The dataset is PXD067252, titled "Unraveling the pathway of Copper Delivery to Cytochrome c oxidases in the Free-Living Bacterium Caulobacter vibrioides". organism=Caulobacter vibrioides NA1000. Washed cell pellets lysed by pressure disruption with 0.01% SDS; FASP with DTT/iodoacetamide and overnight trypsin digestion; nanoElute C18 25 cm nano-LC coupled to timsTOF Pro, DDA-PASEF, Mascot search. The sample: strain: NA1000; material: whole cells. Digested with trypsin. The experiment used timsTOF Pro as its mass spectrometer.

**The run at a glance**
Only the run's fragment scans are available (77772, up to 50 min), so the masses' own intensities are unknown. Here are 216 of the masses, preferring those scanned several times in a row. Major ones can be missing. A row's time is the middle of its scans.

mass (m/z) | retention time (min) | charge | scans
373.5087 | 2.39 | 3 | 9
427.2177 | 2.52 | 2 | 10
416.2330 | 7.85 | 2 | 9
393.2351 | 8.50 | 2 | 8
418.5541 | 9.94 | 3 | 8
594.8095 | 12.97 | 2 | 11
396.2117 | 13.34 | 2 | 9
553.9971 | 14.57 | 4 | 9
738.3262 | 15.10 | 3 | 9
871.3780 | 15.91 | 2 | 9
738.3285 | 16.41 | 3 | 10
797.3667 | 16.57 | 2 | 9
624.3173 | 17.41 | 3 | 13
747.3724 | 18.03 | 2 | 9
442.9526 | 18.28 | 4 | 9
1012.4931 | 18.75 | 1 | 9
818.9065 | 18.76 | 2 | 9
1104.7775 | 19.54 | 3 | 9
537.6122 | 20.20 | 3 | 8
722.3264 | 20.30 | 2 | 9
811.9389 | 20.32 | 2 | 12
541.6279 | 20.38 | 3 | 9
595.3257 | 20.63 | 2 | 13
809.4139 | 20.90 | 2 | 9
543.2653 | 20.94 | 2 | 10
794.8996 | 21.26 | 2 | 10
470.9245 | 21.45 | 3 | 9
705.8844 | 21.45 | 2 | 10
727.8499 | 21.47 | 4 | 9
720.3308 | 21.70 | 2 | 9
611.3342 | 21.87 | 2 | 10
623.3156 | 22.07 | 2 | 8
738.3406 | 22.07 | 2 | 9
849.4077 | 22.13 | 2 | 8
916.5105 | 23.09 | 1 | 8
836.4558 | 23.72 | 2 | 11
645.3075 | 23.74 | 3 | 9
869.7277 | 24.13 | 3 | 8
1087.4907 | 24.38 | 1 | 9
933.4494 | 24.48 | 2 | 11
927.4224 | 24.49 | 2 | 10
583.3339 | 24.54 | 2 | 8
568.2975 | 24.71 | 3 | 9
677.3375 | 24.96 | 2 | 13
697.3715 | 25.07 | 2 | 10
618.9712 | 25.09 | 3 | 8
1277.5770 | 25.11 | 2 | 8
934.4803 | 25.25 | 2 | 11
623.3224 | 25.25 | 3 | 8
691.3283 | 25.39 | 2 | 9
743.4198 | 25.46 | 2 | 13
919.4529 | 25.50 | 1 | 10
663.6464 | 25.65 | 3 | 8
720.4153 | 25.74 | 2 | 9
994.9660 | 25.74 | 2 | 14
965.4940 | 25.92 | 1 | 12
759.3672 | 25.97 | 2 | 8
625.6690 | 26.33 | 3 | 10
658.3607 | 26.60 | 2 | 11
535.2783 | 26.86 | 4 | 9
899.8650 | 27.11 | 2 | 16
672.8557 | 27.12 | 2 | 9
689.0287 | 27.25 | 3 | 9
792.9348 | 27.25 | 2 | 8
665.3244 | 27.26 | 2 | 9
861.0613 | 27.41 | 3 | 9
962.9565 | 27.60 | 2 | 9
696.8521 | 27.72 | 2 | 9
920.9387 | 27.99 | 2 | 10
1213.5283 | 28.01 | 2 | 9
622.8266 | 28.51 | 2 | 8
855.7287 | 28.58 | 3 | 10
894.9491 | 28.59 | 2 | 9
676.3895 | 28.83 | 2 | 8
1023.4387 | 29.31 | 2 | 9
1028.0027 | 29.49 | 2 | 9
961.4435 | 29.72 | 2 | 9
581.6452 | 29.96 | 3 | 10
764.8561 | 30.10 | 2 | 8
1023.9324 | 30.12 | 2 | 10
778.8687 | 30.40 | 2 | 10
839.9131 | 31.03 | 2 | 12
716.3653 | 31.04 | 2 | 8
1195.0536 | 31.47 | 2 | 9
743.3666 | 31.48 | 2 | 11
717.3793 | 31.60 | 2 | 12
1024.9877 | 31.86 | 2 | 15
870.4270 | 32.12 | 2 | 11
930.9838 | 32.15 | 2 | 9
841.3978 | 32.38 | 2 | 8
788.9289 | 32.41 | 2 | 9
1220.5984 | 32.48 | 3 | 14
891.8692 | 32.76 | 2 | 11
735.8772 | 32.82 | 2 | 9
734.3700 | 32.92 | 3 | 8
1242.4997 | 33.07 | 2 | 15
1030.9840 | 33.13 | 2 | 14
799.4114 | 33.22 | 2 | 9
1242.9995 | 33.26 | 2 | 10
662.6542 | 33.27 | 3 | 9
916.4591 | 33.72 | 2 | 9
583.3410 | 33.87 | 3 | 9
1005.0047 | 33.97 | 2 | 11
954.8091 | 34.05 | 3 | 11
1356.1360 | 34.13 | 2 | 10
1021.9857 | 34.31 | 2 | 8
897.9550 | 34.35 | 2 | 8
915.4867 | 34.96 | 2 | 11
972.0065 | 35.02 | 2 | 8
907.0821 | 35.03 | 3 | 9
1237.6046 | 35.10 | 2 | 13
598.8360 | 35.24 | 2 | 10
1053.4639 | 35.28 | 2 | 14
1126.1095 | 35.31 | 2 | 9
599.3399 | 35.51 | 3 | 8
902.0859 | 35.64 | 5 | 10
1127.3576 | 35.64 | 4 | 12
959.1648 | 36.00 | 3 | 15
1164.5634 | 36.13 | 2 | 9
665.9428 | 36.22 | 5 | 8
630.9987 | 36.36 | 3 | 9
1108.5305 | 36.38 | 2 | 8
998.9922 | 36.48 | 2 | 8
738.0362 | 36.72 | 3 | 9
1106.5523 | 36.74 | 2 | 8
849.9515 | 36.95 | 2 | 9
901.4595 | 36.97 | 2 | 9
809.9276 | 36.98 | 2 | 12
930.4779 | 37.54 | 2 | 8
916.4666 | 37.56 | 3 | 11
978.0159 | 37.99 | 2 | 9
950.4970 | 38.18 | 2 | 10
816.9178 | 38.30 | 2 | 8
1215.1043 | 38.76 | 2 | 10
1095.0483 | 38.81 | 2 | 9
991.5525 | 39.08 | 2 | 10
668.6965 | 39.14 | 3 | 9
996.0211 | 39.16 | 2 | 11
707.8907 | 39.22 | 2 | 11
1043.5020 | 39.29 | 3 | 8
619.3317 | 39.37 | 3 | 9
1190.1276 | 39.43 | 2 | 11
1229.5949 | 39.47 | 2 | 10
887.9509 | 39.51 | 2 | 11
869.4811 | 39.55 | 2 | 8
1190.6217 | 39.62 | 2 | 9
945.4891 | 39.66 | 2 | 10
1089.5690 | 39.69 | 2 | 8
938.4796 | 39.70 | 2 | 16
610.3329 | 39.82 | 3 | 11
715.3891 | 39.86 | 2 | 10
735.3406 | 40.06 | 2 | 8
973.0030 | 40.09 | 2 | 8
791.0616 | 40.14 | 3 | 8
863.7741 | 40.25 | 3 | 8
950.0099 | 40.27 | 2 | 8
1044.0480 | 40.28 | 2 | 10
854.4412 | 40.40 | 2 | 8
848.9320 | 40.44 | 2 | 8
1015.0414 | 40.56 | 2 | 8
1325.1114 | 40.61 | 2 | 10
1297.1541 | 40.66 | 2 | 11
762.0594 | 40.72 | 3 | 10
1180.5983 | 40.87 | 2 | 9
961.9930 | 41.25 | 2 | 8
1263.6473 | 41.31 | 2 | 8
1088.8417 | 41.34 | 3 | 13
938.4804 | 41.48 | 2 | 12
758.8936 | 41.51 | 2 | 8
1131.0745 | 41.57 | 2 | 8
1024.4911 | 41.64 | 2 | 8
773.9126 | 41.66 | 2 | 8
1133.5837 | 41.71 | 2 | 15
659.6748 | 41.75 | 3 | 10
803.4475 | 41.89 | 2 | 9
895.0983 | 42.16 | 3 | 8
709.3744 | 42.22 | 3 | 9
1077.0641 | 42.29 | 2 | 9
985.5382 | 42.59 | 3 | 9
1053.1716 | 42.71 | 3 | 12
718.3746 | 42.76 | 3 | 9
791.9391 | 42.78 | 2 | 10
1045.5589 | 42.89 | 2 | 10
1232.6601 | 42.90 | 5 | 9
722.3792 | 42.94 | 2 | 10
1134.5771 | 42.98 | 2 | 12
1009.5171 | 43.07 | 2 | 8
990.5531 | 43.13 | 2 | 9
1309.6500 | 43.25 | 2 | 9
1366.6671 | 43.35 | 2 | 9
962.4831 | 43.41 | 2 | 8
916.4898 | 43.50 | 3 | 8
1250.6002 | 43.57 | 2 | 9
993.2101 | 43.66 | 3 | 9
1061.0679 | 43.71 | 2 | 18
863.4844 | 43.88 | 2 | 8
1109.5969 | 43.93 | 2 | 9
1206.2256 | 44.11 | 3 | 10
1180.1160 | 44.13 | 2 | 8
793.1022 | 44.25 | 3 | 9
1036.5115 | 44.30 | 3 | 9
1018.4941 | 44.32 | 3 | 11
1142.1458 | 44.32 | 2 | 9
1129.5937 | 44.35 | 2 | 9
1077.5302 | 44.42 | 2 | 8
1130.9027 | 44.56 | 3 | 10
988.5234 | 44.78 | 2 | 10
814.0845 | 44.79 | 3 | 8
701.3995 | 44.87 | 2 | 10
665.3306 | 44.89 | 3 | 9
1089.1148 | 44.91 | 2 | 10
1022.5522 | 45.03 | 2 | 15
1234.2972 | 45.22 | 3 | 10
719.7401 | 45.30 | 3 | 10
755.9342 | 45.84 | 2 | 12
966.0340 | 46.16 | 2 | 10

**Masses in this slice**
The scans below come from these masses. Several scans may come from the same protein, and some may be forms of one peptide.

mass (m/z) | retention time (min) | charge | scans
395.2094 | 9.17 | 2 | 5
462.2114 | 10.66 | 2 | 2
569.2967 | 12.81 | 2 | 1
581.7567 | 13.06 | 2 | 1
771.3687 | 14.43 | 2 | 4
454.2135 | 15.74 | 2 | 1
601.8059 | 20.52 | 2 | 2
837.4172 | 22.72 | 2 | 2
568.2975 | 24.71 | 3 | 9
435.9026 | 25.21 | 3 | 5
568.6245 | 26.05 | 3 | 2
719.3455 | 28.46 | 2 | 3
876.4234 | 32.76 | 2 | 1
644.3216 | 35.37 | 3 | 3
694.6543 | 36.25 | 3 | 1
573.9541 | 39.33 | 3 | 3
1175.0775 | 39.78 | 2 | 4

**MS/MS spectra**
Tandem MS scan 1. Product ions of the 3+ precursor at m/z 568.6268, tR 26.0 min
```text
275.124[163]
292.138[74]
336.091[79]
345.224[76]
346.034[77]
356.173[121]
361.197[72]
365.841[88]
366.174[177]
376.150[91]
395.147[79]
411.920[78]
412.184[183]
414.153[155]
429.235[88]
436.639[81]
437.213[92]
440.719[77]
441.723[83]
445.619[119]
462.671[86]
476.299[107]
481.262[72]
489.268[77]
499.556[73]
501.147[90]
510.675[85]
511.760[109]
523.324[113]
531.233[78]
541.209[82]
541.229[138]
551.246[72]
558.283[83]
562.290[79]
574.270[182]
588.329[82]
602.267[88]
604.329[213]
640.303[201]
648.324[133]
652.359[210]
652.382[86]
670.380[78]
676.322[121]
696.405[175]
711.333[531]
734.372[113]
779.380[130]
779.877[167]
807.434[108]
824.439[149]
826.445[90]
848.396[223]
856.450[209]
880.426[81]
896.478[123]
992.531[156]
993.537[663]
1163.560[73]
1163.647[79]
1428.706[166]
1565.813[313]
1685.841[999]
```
Assigned peaks: 696.41 (y6+); 896.48 (y8+ +AQ[Deamidated]); 993.54 (y9+ +P); 1163.65 (y11+ +VA); 275.12 (b2+ +HH); 412.18 (b3+ +H); 541.23 (b4+ +E); 640.30 (b5+ +V); 711.33 (b6+ +A); 356.17 (b6++); 779.38 (b14++); 807.43 (y7-H2O+); 437.21 (internal-HEVA); 779.88 (b14++ 13C)
Peptide call: HHHEVAPAQ[Deamidated]HELGLK (95%)
Source protein: Glutamine synthetase (glnA, A0A0H3C9D7)

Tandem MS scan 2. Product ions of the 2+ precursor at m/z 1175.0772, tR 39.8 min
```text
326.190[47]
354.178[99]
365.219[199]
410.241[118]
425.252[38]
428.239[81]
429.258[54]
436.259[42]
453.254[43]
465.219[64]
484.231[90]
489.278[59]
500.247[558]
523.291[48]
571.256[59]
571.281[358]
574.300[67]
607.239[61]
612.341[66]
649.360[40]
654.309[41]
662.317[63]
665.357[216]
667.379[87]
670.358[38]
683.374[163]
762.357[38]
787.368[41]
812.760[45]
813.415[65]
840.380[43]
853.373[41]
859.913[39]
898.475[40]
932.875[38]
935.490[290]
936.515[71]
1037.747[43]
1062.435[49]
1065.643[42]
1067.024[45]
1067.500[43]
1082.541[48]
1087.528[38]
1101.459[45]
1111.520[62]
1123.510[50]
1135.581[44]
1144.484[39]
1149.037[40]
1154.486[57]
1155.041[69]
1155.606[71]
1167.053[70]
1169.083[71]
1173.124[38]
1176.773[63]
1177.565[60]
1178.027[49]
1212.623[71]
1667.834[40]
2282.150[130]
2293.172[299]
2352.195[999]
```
Assigned peaks: 500.25 (y5+); 571.28 (y6+ +A); 670.36 (y7+ +V); 935.49 (y10+ +PPA); 612.34 (b7+); 683.37 (b8+ +A); 1177.57 (y12-NH3+); 410.24 (b5-H2O+); 665.36 (b8-H2O+); 354.18 (internal-APNA); 365.22 (internal-PPAV); 436.26 (internal-PPAVA)
Peptide call: AAATLPSAPPMM[Oxidation]QMPPAVAPNAAQ (35%); or AAATLPSAPPMMQM[Oxidation]PPAVAPNAAQ (30%); or AAATLPSAPPM[Oxidation]MQMPPAVAPNAAQ (25%)
Source protein: Conserved hypothetical membrane protein (CCNA_01724, A0A0H3C8N5)

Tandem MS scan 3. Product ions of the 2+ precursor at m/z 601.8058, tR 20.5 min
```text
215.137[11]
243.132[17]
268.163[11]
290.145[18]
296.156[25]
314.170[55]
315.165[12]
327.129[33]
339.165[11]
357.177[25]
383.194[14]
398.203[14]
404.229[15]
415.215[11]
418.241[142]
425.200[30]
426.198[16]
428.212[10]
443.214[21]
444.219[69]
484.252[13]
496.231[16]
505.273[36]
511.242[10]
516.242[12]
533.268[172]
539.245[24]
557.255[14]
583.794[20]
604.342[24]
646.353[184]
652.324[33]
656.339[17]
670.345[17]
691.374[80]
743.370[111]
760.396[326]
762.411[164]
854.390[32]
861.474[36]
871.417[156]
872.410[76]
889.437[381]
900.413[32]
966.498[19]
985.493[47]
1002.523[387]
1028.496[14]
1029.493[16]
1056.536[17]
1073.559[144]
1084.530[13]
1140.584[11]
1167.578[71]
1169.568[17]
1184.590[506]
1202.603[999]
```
Assigned peaks: 290.15 (y2+ +DR); 418.24 (y3+ +K); 533.27 (y4+ +D); 646.35 (y5+ +L); 760.40 (y6+ +N); 889.44 (y7+ +E); 1002.52 (y8+ +L); 1073.56 (y9+ +A); 314.17 (b3+ +EAL); 443.21 (b4+ +E); 557.26 (b5+ +N); 670.35 (b6+ +L); 1028.50 (b9+ +DKD); 516.24 (y4-NH3+); 315.17 (y5-NH3++); 743.37 (y6-NH3+); 872.41 (y7-NH3+); 985.49 (y8-NH3+); 1056.54 (y9-NH3+); 425.20 (b4-H2O+); 539.25 (b5-H2O+); 1202.60 (parent+); 215.14 (internal-LE-CO); 243.13 (internal-LE); 339.17 (internal-LEN-H2O); 357.18 (internal-LEN); 428.21 (internal-ALEN); 1029.49 (b9+ 13C)
Peptide call: EALENLDKDR (99%)
Source protein: Glutamine synthetase (glnA, A0A0H3C9D7)

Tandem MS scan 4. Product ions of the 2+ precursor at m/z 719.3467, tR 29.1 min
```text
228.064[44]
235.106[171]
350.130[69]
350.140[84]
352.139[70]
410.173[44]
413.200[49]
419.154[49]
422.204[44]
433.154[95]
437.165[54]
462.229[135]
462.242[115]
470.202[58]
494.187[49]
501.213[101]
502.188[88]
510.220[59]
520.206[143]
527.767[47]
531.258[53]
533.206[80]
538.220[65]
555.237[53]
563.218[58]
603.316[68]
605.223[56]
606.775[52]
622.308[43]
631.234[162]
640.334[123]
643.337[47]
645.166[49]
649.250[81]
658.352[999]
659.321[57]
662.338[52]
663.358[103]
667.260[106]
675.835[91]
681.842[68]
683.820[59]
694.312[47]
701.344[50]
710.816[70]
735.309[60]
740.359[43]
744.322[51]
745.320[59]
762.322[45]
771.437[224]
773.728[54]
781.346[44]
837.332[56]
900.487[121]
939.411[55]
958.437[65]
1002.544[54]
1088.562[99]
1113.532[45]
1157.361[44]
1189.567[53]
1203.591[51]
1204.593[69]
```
Assigned peaks: 462.23 (y4+); 658.35 (y6+ +PV); 771.44 (y7+ +L); 900.49 (y8+ +E); 1088.56 (y10+ +ST); 1203.59 (y11+ +D); 675.84 (y12++ +F); 235.11 (b2+ +SF); 350.13 (b3+ +D); 437.17 (b4+ +S); 538.22 (b5+ +T); 667.26 (b6+ +E); 640.33 (y6-H2O+); 419.15 (b4-H2O+); 520.21 (b5-H2O+); 649.25 (b6-H2O+); 762.32 (b7-H2O+); 958.44 (b9-H2O+); 510.22 (a5+); 1204.59 (y11+ 13C)
Peptide call: SFDSTELPVNSNK (99%)
Source protein: Glutamine synthetase (glnA, A0A0H3C9D7)

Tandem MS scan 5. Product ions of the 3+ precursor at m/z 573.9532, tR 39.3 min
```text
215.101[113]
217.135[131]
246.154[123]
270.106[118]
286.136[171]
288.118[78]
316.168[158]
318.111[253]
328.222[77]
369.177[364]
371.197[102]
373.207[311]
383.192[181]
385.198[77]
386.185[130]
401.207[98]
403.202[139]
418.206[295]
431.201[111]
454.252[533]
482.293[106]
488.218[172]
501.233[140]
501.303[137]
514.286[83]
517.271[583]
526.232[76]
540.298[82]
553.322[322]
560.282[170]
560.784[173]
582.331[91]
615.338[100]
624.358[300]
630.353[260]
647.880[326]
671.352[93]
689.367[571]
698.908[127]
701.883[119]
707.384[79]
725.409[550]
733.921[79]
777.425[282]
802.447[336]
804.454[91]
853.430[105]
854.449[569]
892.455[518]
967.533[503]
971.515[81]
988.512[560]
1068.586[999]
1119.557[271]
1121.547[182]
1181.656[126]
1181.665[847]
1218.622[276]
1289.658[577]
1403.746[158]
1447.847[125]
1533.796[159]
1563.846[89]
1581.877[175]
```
Assigned peaks: 373.21 (y3+ +PEK); 501.30 (y4+ +K); 689.37 (y6+ +GM); 802.45 (y7+ +L); 988.51 (y9+ +GE); 1119.56 (y10+ +M); 560.28 (y10++); 1218.62 (y11+ +V); 1289.66 (y12+ +A); 701.88 (y13++ +L); 1533.80 (y14+ +M); 318.11 (b3+ +GEM); 431.20 (b4+ +L); 671.35 (y6-H2O+); 403.20 (a4+); 316.17 (internal-MLA); 560.78 (y10++ 13C)
Peptide call: GEMLAVMGELGMKPEK (99%)
Source protein: Glutamine synthetase (glnA, A0A0H3C9D7)

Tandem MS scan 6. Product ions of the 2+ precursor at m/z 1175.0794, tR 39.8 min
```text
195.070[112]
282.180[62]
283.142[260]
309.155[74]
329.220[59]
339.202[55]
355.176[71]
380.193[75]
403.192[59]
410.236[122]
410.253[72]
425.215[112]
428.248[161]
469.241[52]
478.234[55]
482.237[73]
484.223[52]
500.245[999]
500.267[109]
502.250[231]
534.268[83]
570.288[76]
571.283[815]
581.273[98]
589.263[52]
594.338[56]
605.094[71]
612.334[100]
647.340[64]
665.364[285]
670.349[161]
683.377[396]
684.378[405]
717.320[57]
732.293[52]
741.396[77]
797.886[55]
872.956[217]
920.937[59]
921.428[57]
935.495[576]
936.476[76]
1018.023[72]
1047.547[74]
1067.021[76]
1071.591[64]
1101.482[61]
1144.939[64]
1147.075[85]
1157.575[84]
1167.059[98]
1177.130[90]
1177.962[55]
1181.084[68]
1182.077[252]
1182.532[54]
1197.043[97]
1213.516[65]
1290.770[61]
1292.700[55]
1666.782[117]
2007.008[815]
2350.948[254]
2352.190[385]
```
Assigned peaks: 403.19 (y4+); 500.25 (y5+ +P); 571.28 (y6+ +A); 670.35 (y7+ +V); 741.40 (y8+ +A); 935.50 (y10+ +PP); 1666.78 (y16+); 428.25 (b5+); 612.33 (b7+ +PS); 683.38 (b8+ +A); 410.24 (b5-H2O+); 665.36 (b8-H2O+); 283.14 (internal-APN); 339.20 (internal-PAVA); 581.27 (internal-PSAPPM)
Peptide call: AAATLPSAPPMM[Oxidation]QMPPAVAPNAAQ (35%); or AAATLPSAPPMMQM[Oxidation]PPAVAPNAAQ (35%); or AAATLPSAPPM[Oxidation]MQMPPAVAPNAAQ (20%)
Source protein: Conserved hypothetical membrane protein (CCNA_01724, A0A0H3C8N5)

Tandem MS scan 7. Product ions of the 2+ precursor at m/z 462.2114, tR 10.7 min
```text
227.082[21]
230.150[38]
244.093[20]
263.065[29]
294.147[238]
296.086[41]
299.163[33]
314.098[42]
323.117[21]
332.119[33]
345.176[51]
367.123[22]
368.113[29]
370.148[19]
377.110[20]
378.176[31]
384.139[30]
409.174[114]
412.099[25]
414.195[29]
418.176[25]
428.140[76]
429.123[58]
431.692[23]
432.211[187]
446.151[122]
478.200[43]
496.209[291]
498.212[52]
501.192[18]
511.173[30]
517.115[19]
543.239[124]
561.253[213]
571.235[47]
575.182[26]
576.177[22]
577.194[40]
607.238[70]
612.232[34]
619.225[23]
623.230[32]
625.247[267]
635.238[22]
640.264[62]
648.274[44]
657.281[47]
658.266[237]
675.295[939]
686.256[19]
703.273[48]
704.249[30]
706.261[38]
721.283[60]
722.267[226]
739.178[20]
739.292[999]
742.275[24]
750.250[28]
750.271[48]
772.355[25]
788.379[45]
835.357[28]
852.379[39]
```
Assigned peaks: 294.15 (y2+ +M[Oxidation]K); 409.17 (y3+ +D); 496.21 (y4+ +S); 625.25 (y5+ +E); 739.29 (y6+ +N); 370.15 (y6++); 852.38 (y7+ +I); 230.15 (y2-CH4SO+); 345.18 (y3-CH4SO+); 478.20 (y4-H2O+); 561.25 (y5-CH4SO+); 607.24 (y5-H2O+); 675.30 (y6-CH4SO+); 721.28 (y6-H2O+); 722.27 (y6-NH3+); 788.38 (y7-CH4SO+); 418.18 (y7-NH3++); 244.09 (internal-NE); 446.15 (internal-NESD)
Peptide call: AINESDM[Oxidation]K (99%)
Source protein: Glutamine synthetase (glnA, A0A0H3C9D7)

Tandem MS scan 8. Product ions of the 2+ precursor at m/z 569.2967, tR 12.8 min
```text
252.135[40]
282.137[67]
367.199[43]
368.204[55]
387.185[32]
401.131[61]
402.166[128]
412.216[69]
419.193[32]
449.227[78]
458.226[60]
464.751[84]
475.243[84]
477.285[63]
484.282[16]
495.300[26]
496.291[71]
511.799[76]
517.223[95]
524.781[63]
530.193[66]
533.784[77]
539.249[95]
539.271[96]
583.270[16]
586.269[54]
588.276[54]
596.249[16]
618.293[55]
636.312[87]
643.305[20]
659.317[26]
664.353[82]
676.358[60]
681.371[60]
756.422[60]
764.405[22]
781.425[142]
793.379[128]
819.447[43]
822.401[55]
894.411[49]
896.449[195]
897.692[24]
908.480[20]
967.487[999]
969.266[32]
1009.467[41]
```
Assigned peaks: 367.20 (y3+ +GYK); 495.30 (y4+ +K); 781.43 (y7+ +TNA); 896.45 (y8+ +D); 967.49 (y9+ +A); 533.78 (y10++ +V); 458.23 (b5+); 643.31 (b7+ +NA); 477.29 (y4-H2O+); 764.41 (y7-NH3+); 475.24 (y9-H2O++); 524.78 (y10-H2O++); 402.17 (internal-ADTN)
Peptide call: AVADTNAKGYK (99%)
Source protein: Conserved hypothetical membrane protein (CCNA_01724, A0A0H3C8N5)

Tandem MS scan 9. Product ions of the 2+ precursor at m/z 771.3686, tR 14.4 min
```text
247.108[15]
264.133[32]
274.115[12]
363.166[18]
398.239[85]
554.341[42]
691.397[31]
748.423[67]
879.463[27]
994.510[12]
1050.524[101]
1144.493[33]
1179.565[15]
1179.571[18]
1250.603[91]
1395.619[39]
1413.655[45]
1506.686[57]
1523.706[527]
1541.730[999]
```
Assigned peaks: 398.24 (y4+); 554.34 (y5+ +R); 691.40 (y6+ +H); 748.42 (y7+ +G); 879.46 (y8+ +M); 1050.52 (y10+ +GN); 1179.57 (y11+ +E); 1250.60 (y12+ +A); 1413.66 (y13+ +Y); 363.17 (b3+ +QYA); 1144.49 (b10+); 1395.62 (b13+ +PGP); 274.12 (b2-H2O+); 264.13 (a2+); 1541.73 (parent+)
Peptide call: QYAEGNMGHRPGPK (99%)
Source protein: Glutamine synthetase (glnA, A0A0H3C9D7)

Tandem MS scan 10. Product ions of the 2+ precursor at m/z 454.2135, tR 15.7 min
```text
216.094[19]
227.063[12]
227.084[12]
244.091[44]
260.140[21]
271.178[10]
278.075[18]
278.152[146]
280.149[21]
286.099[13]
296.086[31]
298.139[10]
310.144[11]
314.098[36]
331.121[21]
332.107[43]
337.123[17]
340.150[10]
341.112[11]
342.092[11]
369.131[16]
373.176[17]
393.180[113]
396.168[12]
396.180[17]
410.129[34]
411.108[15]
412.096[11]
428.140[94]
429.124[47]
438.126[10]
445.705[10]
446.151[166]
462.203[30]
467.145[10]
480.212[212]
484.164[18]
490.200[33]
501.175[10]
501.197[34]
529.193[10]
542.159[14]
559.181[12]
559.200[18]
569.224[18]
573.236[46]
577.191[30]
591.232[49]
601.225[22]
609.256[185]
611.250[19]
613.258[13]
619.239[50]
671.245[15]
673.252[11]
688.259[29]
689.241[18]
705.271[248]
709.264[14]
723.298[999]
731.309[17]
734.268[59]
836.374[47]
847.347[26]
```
Relative to scan 7, the neutral mass is about 16.00 Da lighter. Moved by the same mass: scan 7's y2+ to 278.15, y3+ to 393.18, y4+ to 480.21, y5+ to 609.26, y6+ to 723.30.
Assigned peaks: 278.15 (y2+ +MK); 393.18 (y3+ +D); 480.21 (y4+ +S); 609.26 (y5+ +E); 723.30 (y6+ +N); 836.37 (y7+ +I); 260.14 (y2-H2O+); 462.20 (y4-H2O+); 271.18 (a3+); 244.09 (internal-NE); 314.10 (internal-ESD-H2O); 332.11 (internal-ESD); 446.15 (internal-NESD)
Peptide call: AINESDMK (99%)
Source protein: Glutamine synthetase (glnA, A0A0H3C9D7)

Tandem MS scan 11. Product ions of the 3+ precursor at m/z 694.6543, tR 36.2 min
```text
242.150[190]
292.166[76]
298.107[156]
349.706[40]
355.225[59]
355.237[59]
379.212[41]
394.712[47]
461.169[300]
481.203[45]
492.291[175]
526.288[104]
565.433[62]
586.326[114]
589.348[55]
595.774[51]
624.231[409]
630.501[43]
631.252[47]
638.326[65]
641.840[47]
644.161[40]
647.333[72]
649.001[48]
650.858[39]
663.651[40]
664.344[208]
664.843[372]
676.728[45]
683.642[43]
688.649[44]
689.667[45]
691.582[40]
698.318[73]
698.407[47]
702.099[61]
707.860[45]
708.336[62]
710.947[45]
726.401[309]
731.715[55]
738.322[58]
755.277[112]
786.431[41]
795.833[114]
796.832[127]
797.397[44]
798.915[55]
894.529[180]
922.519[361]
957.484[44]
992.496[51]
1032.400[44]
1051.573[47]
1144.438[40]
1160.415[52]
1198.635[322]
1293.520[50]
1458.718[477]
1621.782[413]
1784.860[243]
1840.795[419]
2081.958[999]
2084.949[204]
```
Assigned peaks: 298.11 (y2+ +KC[Trioxidation]); 461.17 (y3+ +Y); 624.23 (y4+ +Y); 755.28 (y5+ +M); 1160.42 (y8+ +EFE); 795.83 (y12++); 1840.80 (y14+ +LH); 242.15 (b2+ +LQ); 355.24 (b3+ +L); 492.29 (b4+ +H); 589.35 (b5+ +P); 726.40 (b6+ +H); 922.52 (b8+ +PV); 1051.57 (b9+ +E); 526.29 (b9++); 1198.64 (b10+ +F); 664.34 (b11++ +E); 1458.72 (b12+ +M); 1621.78 (b13+ +Y); 1784.86 (b14+ +Y); 698.41 (a6+); 894.53 (a8+); 688.65 (parent-H2O+++); 292.17 (internal-YK)
Peptide call: LQLHPHPVEFEMYYKC[Trioxidation] (80%)
Source protein: Glutamine synthetase (glnA, A0A0H3C9D7), if the peptide is right

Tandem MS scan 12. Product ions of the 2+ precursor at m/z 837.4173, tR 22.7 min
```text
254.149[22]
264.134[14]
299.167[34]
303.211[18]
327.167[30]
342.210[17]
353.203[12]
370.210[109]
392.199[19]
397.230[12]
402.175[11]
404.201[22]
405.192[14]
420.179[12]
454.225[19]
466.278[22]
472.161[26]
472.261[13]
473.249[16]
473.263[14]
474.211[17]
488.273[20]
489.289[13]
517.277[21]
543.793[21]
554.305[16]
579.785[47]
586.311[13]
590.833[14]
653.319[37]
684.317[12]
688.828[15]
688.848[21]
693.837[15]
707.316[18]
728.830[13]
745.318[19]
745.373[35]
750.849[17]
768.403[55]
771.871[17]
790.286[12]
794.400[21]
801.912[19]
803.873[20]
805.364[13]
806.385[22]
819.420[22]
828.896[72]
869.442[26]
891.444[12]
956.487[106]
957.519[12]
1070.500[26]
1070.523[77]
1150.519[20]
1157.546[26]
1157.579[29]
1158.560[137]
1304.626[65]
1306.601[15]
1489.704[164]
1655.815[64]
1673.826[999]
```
Assigned peaks: 303.21 (y2+ +KR); 466.28 (y3+ +Y); 768.40 (y6+ +TNS); 869.44 (y7+ +T); 956.49 (y8+ +S); 1070.52 (y9+ +N); 1157.55 (y10+ +S); 1304.63 (y11+ +F); 1489.70 (y13+ +NA); 801.91 (y14++ +I); 299.17 (b3+ +AIN); 370.21 (b4+ +A); 517.28 (b5+ +F); 828.90 (parent-NH3++); 1673.83 (parent+)
Peptide call: AINAFSNSTTNSYKR (99%)
Source protein: Glutamine synthetase (glnA, A0A0H3C9D7)

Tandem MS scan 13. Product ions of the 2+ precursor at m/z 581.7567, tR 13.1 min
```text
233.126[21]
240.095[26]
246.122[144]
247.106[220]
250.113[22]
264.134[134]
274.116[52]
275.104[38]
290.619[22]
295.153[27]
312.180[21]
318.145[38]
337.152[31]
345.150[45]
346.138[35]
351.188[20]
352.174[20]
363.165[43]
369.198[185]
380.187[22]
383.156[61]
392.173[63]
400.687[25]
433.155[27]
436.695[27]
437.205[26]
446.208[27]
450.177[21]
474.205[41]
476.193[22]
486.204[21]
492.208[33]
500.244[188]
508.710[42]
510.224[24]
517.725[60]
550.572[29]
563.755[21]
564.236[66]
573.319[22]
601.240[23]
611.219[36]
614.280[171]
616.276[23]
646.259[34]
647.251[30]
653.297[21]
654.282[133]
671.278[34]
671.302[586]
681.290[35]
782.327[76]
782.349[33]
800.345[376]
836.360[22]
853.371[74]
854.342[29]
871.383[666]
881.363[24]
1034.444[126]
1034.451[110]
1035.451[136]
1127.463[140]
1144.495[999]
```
Compared with scan 9, this peptide measures about 379.22 Da lighter. The peaks in common include scan 9's b3+. Moved by the same mass: scan 9's y6+ to 312.18 (y2+ here), y7+ to 369.20 (y3+ here), y8+ to 500.24 (y4+ here), y10+ to 671.30 (y6+ here), y11+ to 800.35 (y7+ here).
Assigned peaks: 312.18 (y2+ +HR); 369.20 (y3+ +G); 500.24 (y4+ +M); 614.28 (y5+ +N); 671.30 (y6+ +G); 800.35 (y7+ +E); 871.38 (y8+ +A); 1034.45 (y9+ +Y); 517.73 (y9++); 363.17 (b3+ +QYA); 492.21 (b4+ +E); 295.15 (y2-NH3+); 351.19 (y3-H2O+); 352.17 (y3-NH3+); 654.28 (y6-NH3+); 782.33 (y7-H2O+); 853.37 (y8-H2O+); 274.12 (b2-H2O+); 275.10 (b2-NH3+); 346.14 (b3-NH3+); 264.13 (a2+); 1035.45 (y9+ 13C)
Peptide call: QYAEGNMGHR (99%)
Source protein: Glutamine synthetase (glnA, A0A0H3C9D7)

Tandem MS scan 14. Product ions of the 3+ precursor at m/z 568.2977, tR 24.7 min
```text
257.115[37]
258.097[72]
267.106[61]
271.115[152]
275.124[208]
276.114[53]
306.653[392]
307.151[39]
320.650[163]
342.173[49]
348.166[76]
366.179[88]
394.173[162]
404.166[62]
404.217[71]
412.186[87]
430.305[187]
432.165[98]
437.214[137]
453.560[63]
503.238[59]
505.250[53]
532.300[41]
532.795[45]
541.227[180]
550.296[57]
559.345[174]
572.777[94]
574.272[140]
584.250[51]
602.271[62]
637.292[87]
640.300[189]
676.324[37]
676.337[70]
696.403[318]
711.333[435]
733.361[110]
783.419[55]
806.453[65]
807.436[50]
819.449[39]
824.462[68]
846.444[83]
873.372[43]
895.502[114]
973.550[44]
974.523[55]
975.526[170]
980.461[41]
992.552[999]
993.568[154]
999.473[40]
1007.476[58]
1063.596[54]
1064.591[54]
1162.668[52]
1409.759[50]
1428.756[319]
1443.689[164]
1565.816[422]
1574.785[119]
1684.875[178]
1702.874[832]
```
Against scan 1, the neutral mass is about 0.99 Da lighter. The peaks in common include that scan's b2+, b3+, b4+, b5+, b6+ and y6+. Moved by the same mass: that scan's y8+ to 895.50, y9+ to 992.55, y11+ to 1162.67.
Assigned peaks: 430.31 (y4+); 559.35 (y5+ +E); 696.40 (y6+ +H); 824.46 (y7+ +Q); 895.50 (y8+ +A); 992.55 (y9+ +P); 1063.60 (y10+ +A); 532.30 (y10++); 1162.67 (y11+ +V); 1428.76 (y13+ +HE); 1565.82 (y14+ +H); 783.42 (y14++); 275.12 (b2+ +HH); 412.19 (b3+ +H); 541.23 (b4+ +E); 271.12 (b4++); 640.30 (b5+ +V); 320.65 (b5++); 711.33 (b6+ +A); 1007.48 (b9+ +PAQ); 572.78 (b10++ +H); 637.29 (b11++ +E); 1443.69 (b13+ +LG); 806.45 (y7-H2O+); 807.44 (y7-NH3+); 404.22 (y7-NH3++); 974.52 (y9-H2O+); 975.53 (y9-NH3+); 257.12 (b2-H2O+); 394.17 (b3-H2O+); 1702.87 (parent+); 267.11 (internal-HE); 348.17 (internal-HEV-H2O); 366.18 (internal-HEV); 404.17 (internal-HHE); 437.21 (internal-HEVA); 503.24 (internal-HHEV); 1064.59 (y10+ 13C)
Peptide call: HHHEVAPAQHELGLK (99%)
Source protein: Glutamine synthetase (glnA, A0A0H3C9D7)

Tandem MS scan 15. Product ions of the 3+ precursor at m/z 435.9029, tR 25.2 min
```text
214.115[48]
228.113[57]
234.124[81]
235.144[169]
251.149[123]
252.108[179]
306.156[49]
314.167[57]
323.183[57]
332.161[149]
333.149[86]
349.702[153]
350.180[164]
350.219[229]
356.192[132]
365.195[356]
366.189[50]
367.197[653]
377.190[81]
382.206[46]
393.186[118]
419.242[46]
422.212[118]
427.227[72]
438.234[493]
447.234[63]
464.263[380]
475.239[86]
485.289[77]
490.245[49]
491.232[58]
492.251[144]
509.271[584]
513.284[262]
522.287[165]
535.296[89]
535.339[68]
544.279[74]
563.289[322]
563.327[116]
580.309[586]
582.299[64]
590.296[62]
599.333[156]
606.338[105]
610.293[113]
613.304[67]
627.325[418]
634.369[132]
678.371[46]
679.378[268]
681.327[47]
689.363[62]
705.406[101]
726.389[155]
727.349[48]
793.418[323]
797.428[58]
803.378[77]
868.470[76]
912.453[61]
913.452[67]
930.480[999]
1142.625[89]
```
Assigned peaks: 367.20 (y3+ +YGK); 438.23 (y4+ +A); 509.27 (y5+ +A); 580.31 (y6+ +A); 679.38 (y7+ +V); 793.42 (y8+ +N); 930.48 (y9+ +H); 522.29 (y10++ +I); 1142.63 (y11+ +V); 513.28 (b4+); 627.33 (b5+ +N); 314.17 (b5++); 726.39 (b6+ +V); 797.43 (b7+ +A); 868.47 (b8+ +A); 492.25 (y5-NH3+); 563.29 (y6-NH3+); 913.45 (y9-NH3+); 610.29 (b5-NH3+); 235.14 (a2+); 485.29 (a4+); 599.33 (a5+); 251.15 (internal-IH); 252.11 (internal-HN); 350.22 (internal-VIH); 356.19 (internal-NVAA); 365.20 (internal-IHN); 422.21 (internal-HNVA); 464.26 (internal-VIHN)
Peptide call: YVIHNVAAAYGK (99%)
Source protein: Glutamine synthetase (glnA, A0A0H3C9D7)

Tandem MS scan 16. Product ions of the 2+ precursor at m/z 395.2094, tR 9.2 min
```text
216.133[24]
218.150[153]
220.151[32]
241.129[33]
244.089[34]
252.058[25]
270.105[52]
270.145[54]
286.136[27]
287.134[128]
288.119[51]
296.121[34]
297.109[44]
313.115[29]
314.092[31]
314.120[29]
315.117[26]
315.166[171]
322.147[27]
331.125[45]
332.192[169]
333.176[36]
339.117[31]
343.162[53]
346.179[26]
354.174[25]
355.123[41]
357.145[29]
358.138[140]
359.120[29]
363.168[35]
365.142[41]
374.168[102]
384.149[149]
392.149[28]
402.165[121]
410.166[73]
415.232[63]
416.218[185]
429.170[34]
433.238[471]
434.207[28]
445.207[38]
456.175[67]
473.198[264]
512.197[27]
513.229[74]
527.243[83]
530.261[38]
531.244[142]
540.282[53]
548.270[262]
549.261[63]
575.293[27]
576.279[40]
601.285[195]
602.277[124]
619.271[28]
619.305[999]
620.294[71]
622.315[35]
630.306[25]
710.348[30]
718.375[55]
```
Assigned peaks: 218.15 (y2+ +AK); 332.19 (y3+ +N); 433.24 (y4+ +T); 548.27 (y5+ +D); 619.31 (y6+ +A); 718.38 (y7+ +V); 315.17 (y3-NH3+); 415.23 (y4-H2O+); 416.22 (y4-NH3+); 530.26 (y5-H2O+); 531.24 (y5-NH3+); 601.29 (y6-H2O+); 602.28 (y6-NH3+); 287.13 (internal-TNA); 288.12 (internal-ADT); 313.12 (internal-DTN-H2O); 331.13 (internal-DTN); 402.17 (internal-ADTN)
Peptide call: AVADTNAK (99%)
Source protein: Conserved hypothetical membrane protein (CCNA_01724, A0A0H3C8N5)

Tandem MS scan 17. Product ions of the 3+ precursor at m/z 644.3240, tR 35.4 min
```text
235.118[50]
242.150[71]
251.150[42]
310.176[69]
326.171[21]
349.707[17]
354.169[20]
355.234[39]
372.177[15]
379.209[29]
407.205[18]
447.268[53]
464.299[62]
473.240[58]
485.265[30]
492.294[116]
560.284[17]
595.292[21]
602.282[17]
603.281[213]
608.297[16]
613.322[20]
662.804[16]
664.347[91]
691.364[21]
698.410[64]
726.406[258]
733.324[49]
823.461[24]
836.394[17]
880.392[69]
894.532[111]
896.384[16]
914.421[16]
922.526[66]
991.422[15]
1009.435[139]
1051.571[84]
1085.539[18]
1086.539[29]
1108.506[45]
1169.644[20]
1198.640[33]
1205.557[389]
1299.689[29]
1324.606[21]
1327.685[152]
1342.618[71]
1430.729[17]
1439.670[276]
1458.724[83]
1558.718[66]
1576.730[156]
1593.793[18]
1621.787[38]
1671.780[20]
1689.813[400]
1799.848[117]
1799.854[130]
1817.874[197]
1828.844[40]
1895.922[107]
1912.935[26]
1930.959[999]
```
Assigned peaks: 310.18 (y2+ +YK); 473.24 (y3+ +Y); 733.32 (y5+ +EM); 880.39 (y6+ +F); 1009.44 (y7+ +E); 1108.51 (y8+ +V); 1205.56 (y9+ +P); 603.28 (y9++); 1342.62 (y10+ +H); 1439.67 (y11+ +P); 1576.73 (y12+ +H); 1689.81 (y13+ +L); 1817.87 (y14+ +Q); 242.15 (b2+ +LQ); 355.23 (b3+ +L); 492.29 (b4+ +H); 726.41 (b6+ +PH); 823.46 (b7+ +P); 922.53 (b8+ +V); 1051.57 (b9+ +E); 1198.64 (b10+ +F); 1327.69 (b11+ +E); 664.35 (b11++); 1458.72 (b12+ +M); 1621.79 (b13+ +Y); 991.42 (y7-H2O+); 1324.61 (y10-H2O+); 662.80 (y10-H2O++); 1558.72 (y12-H2O+); 1799.85 (y14-H2O+); 464.30 (a4+); 698.41 (a6+); 894.53 (a8+); 1299.69 (a11+); 1430.73 (a12+); 1593.79 (a13+); 1930.96 (parent+); 235.12 (internal-HP); 251.15 (internal-LH); 326.17 (internal-PVE); 372.18 (internal-HPH); 379.21 (internal-QLH); 485.27 (internal-LHPH); 560.28 (internal-PHPVE); 602.28 (internal-PVEFE)
Peptide call: LQLHPHPVEFEMYYK (99%)
Source protein: Glutamine synthetase (glnA, A0A0H3C9D7)

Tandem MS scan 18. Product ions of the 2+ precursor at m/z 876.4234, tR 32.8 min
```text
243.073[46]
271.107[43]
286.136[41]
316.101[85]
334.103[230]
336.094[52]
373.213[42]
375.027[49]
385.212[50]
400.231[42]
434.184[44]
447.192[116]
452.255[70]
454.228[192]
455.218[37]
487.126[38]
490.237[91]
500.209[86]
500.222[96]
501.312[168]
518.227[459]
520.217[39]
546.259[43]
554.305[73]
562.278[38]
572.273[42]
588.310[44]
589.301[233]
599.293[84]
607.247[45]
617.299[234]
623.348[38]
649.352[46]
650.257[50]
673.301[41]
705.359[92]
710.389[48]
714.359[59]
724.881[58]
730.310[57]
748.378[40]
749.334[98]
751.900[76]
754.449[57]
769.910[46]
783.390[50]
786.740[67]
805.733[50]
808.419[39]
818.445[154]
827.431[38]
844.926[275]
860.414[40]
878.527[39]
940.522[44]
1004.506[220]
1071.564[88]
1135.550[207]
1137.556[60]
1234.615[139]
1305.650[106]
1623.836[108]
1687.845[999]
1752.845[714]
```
Assigned peaks: 373.21 (y3+ +PEK); 705.36 (y6+ +GM[Oxidation]K); 818.45 (y7+ +L); 1004.51 (y9+ +GE); 1135.55 (y10+ +M); 1234.62 (y11+ +V); 1305.65 (y12+ +A); 783.39 (y14++ +M[Oxidation]L); 334.10 (b3+ +GEM[Oxidation]); 447.19 (b4+ +L); 518.23 (b5+ +A); 617.30 (b6+ +V); 754.45 (y7-CH4SO+); 454.23 (b5-CH4SO+); 500.22 (b5-H2O+); 599.29 (b6-H2O+); 589.30 (a6+)
Peptide call: GEM[Oxidation]LAVMGELGM[Oxidation]KPEK (99%)
Source protein: Glutamine synthetase (glnA, A0A0H3C9D7)

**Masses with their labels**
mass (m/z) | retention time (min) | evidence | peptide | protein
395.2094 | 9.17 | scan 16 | AVADTNAK | Conserved hypothetical membrane protein (A0A0H3C8N5)
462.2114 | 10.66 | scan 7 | AINESDM[Oxidation]K | glnA
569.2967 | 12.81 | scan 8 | AVADTNAKGYK | Conserved hypothetical membrane protein (A0A0H3C8N5)
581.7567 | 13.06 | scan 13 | QYAEGNMGHR | glnA
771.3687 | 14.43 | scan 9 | QYAEGNMGHRPGPK | glnA
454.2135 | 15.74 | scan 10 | AINESDMK | glnA
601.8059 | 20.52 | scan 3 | EALENLDKDR | glnA
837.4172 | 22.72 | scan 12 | AINAFSNSTTNSYKR | glnA
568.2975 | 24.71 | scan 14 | HHHEVAPAQHELGLK | glnA
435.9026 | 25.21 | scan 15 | YVIHNVAAAYGK | glnA
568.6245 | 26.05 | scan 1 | HHHEVAPAQ[Deamidated]HELGLK | glnA
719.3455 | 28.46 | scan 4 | SFDSTELPVNSNK | glnA
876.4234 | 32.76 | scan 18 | GEM[Oxidation]LAVMGELGM[Oxidation]KPEK | glnA
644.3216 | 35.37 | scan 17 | LQLHPHPVEFEMYYK | glnA
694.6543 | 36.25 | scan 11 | LQLHPHPVEFEMYYKC[Trioxidation] (uncertain) | glnA, if the peptide is right
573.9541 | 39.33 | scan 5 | GEMLAVMGELGMKPEK | glnA
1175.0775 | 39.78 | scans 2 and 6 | AAATLPSAPPMM[Oxidation]QMPPAVAPNAAQ (site uncertain) | Conserved hypothetical membrane protein (A0A0H3C8N5)

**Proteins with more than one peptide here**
- Scans 1, 3, 4, 5, 7, 9, 10, 12, 13, 14, 15, 17 and 18: 10 peptides of Glutamine synthetase (glnA, A0A0H3C9D7). These scans cover residues 61-68, 152-178, 195-225, 241-252, 308-322, 417-426 and 454-468 of its 469 residues. Scan 11 may belong here too.
- Scans 2, 6, 8 and 16: 3 peptides of Conserved hypothetical membrane protein (CCNA_01724, A0A0H3C8N5). These scans cover residues 81-91 and 227-250 of its 250 residues.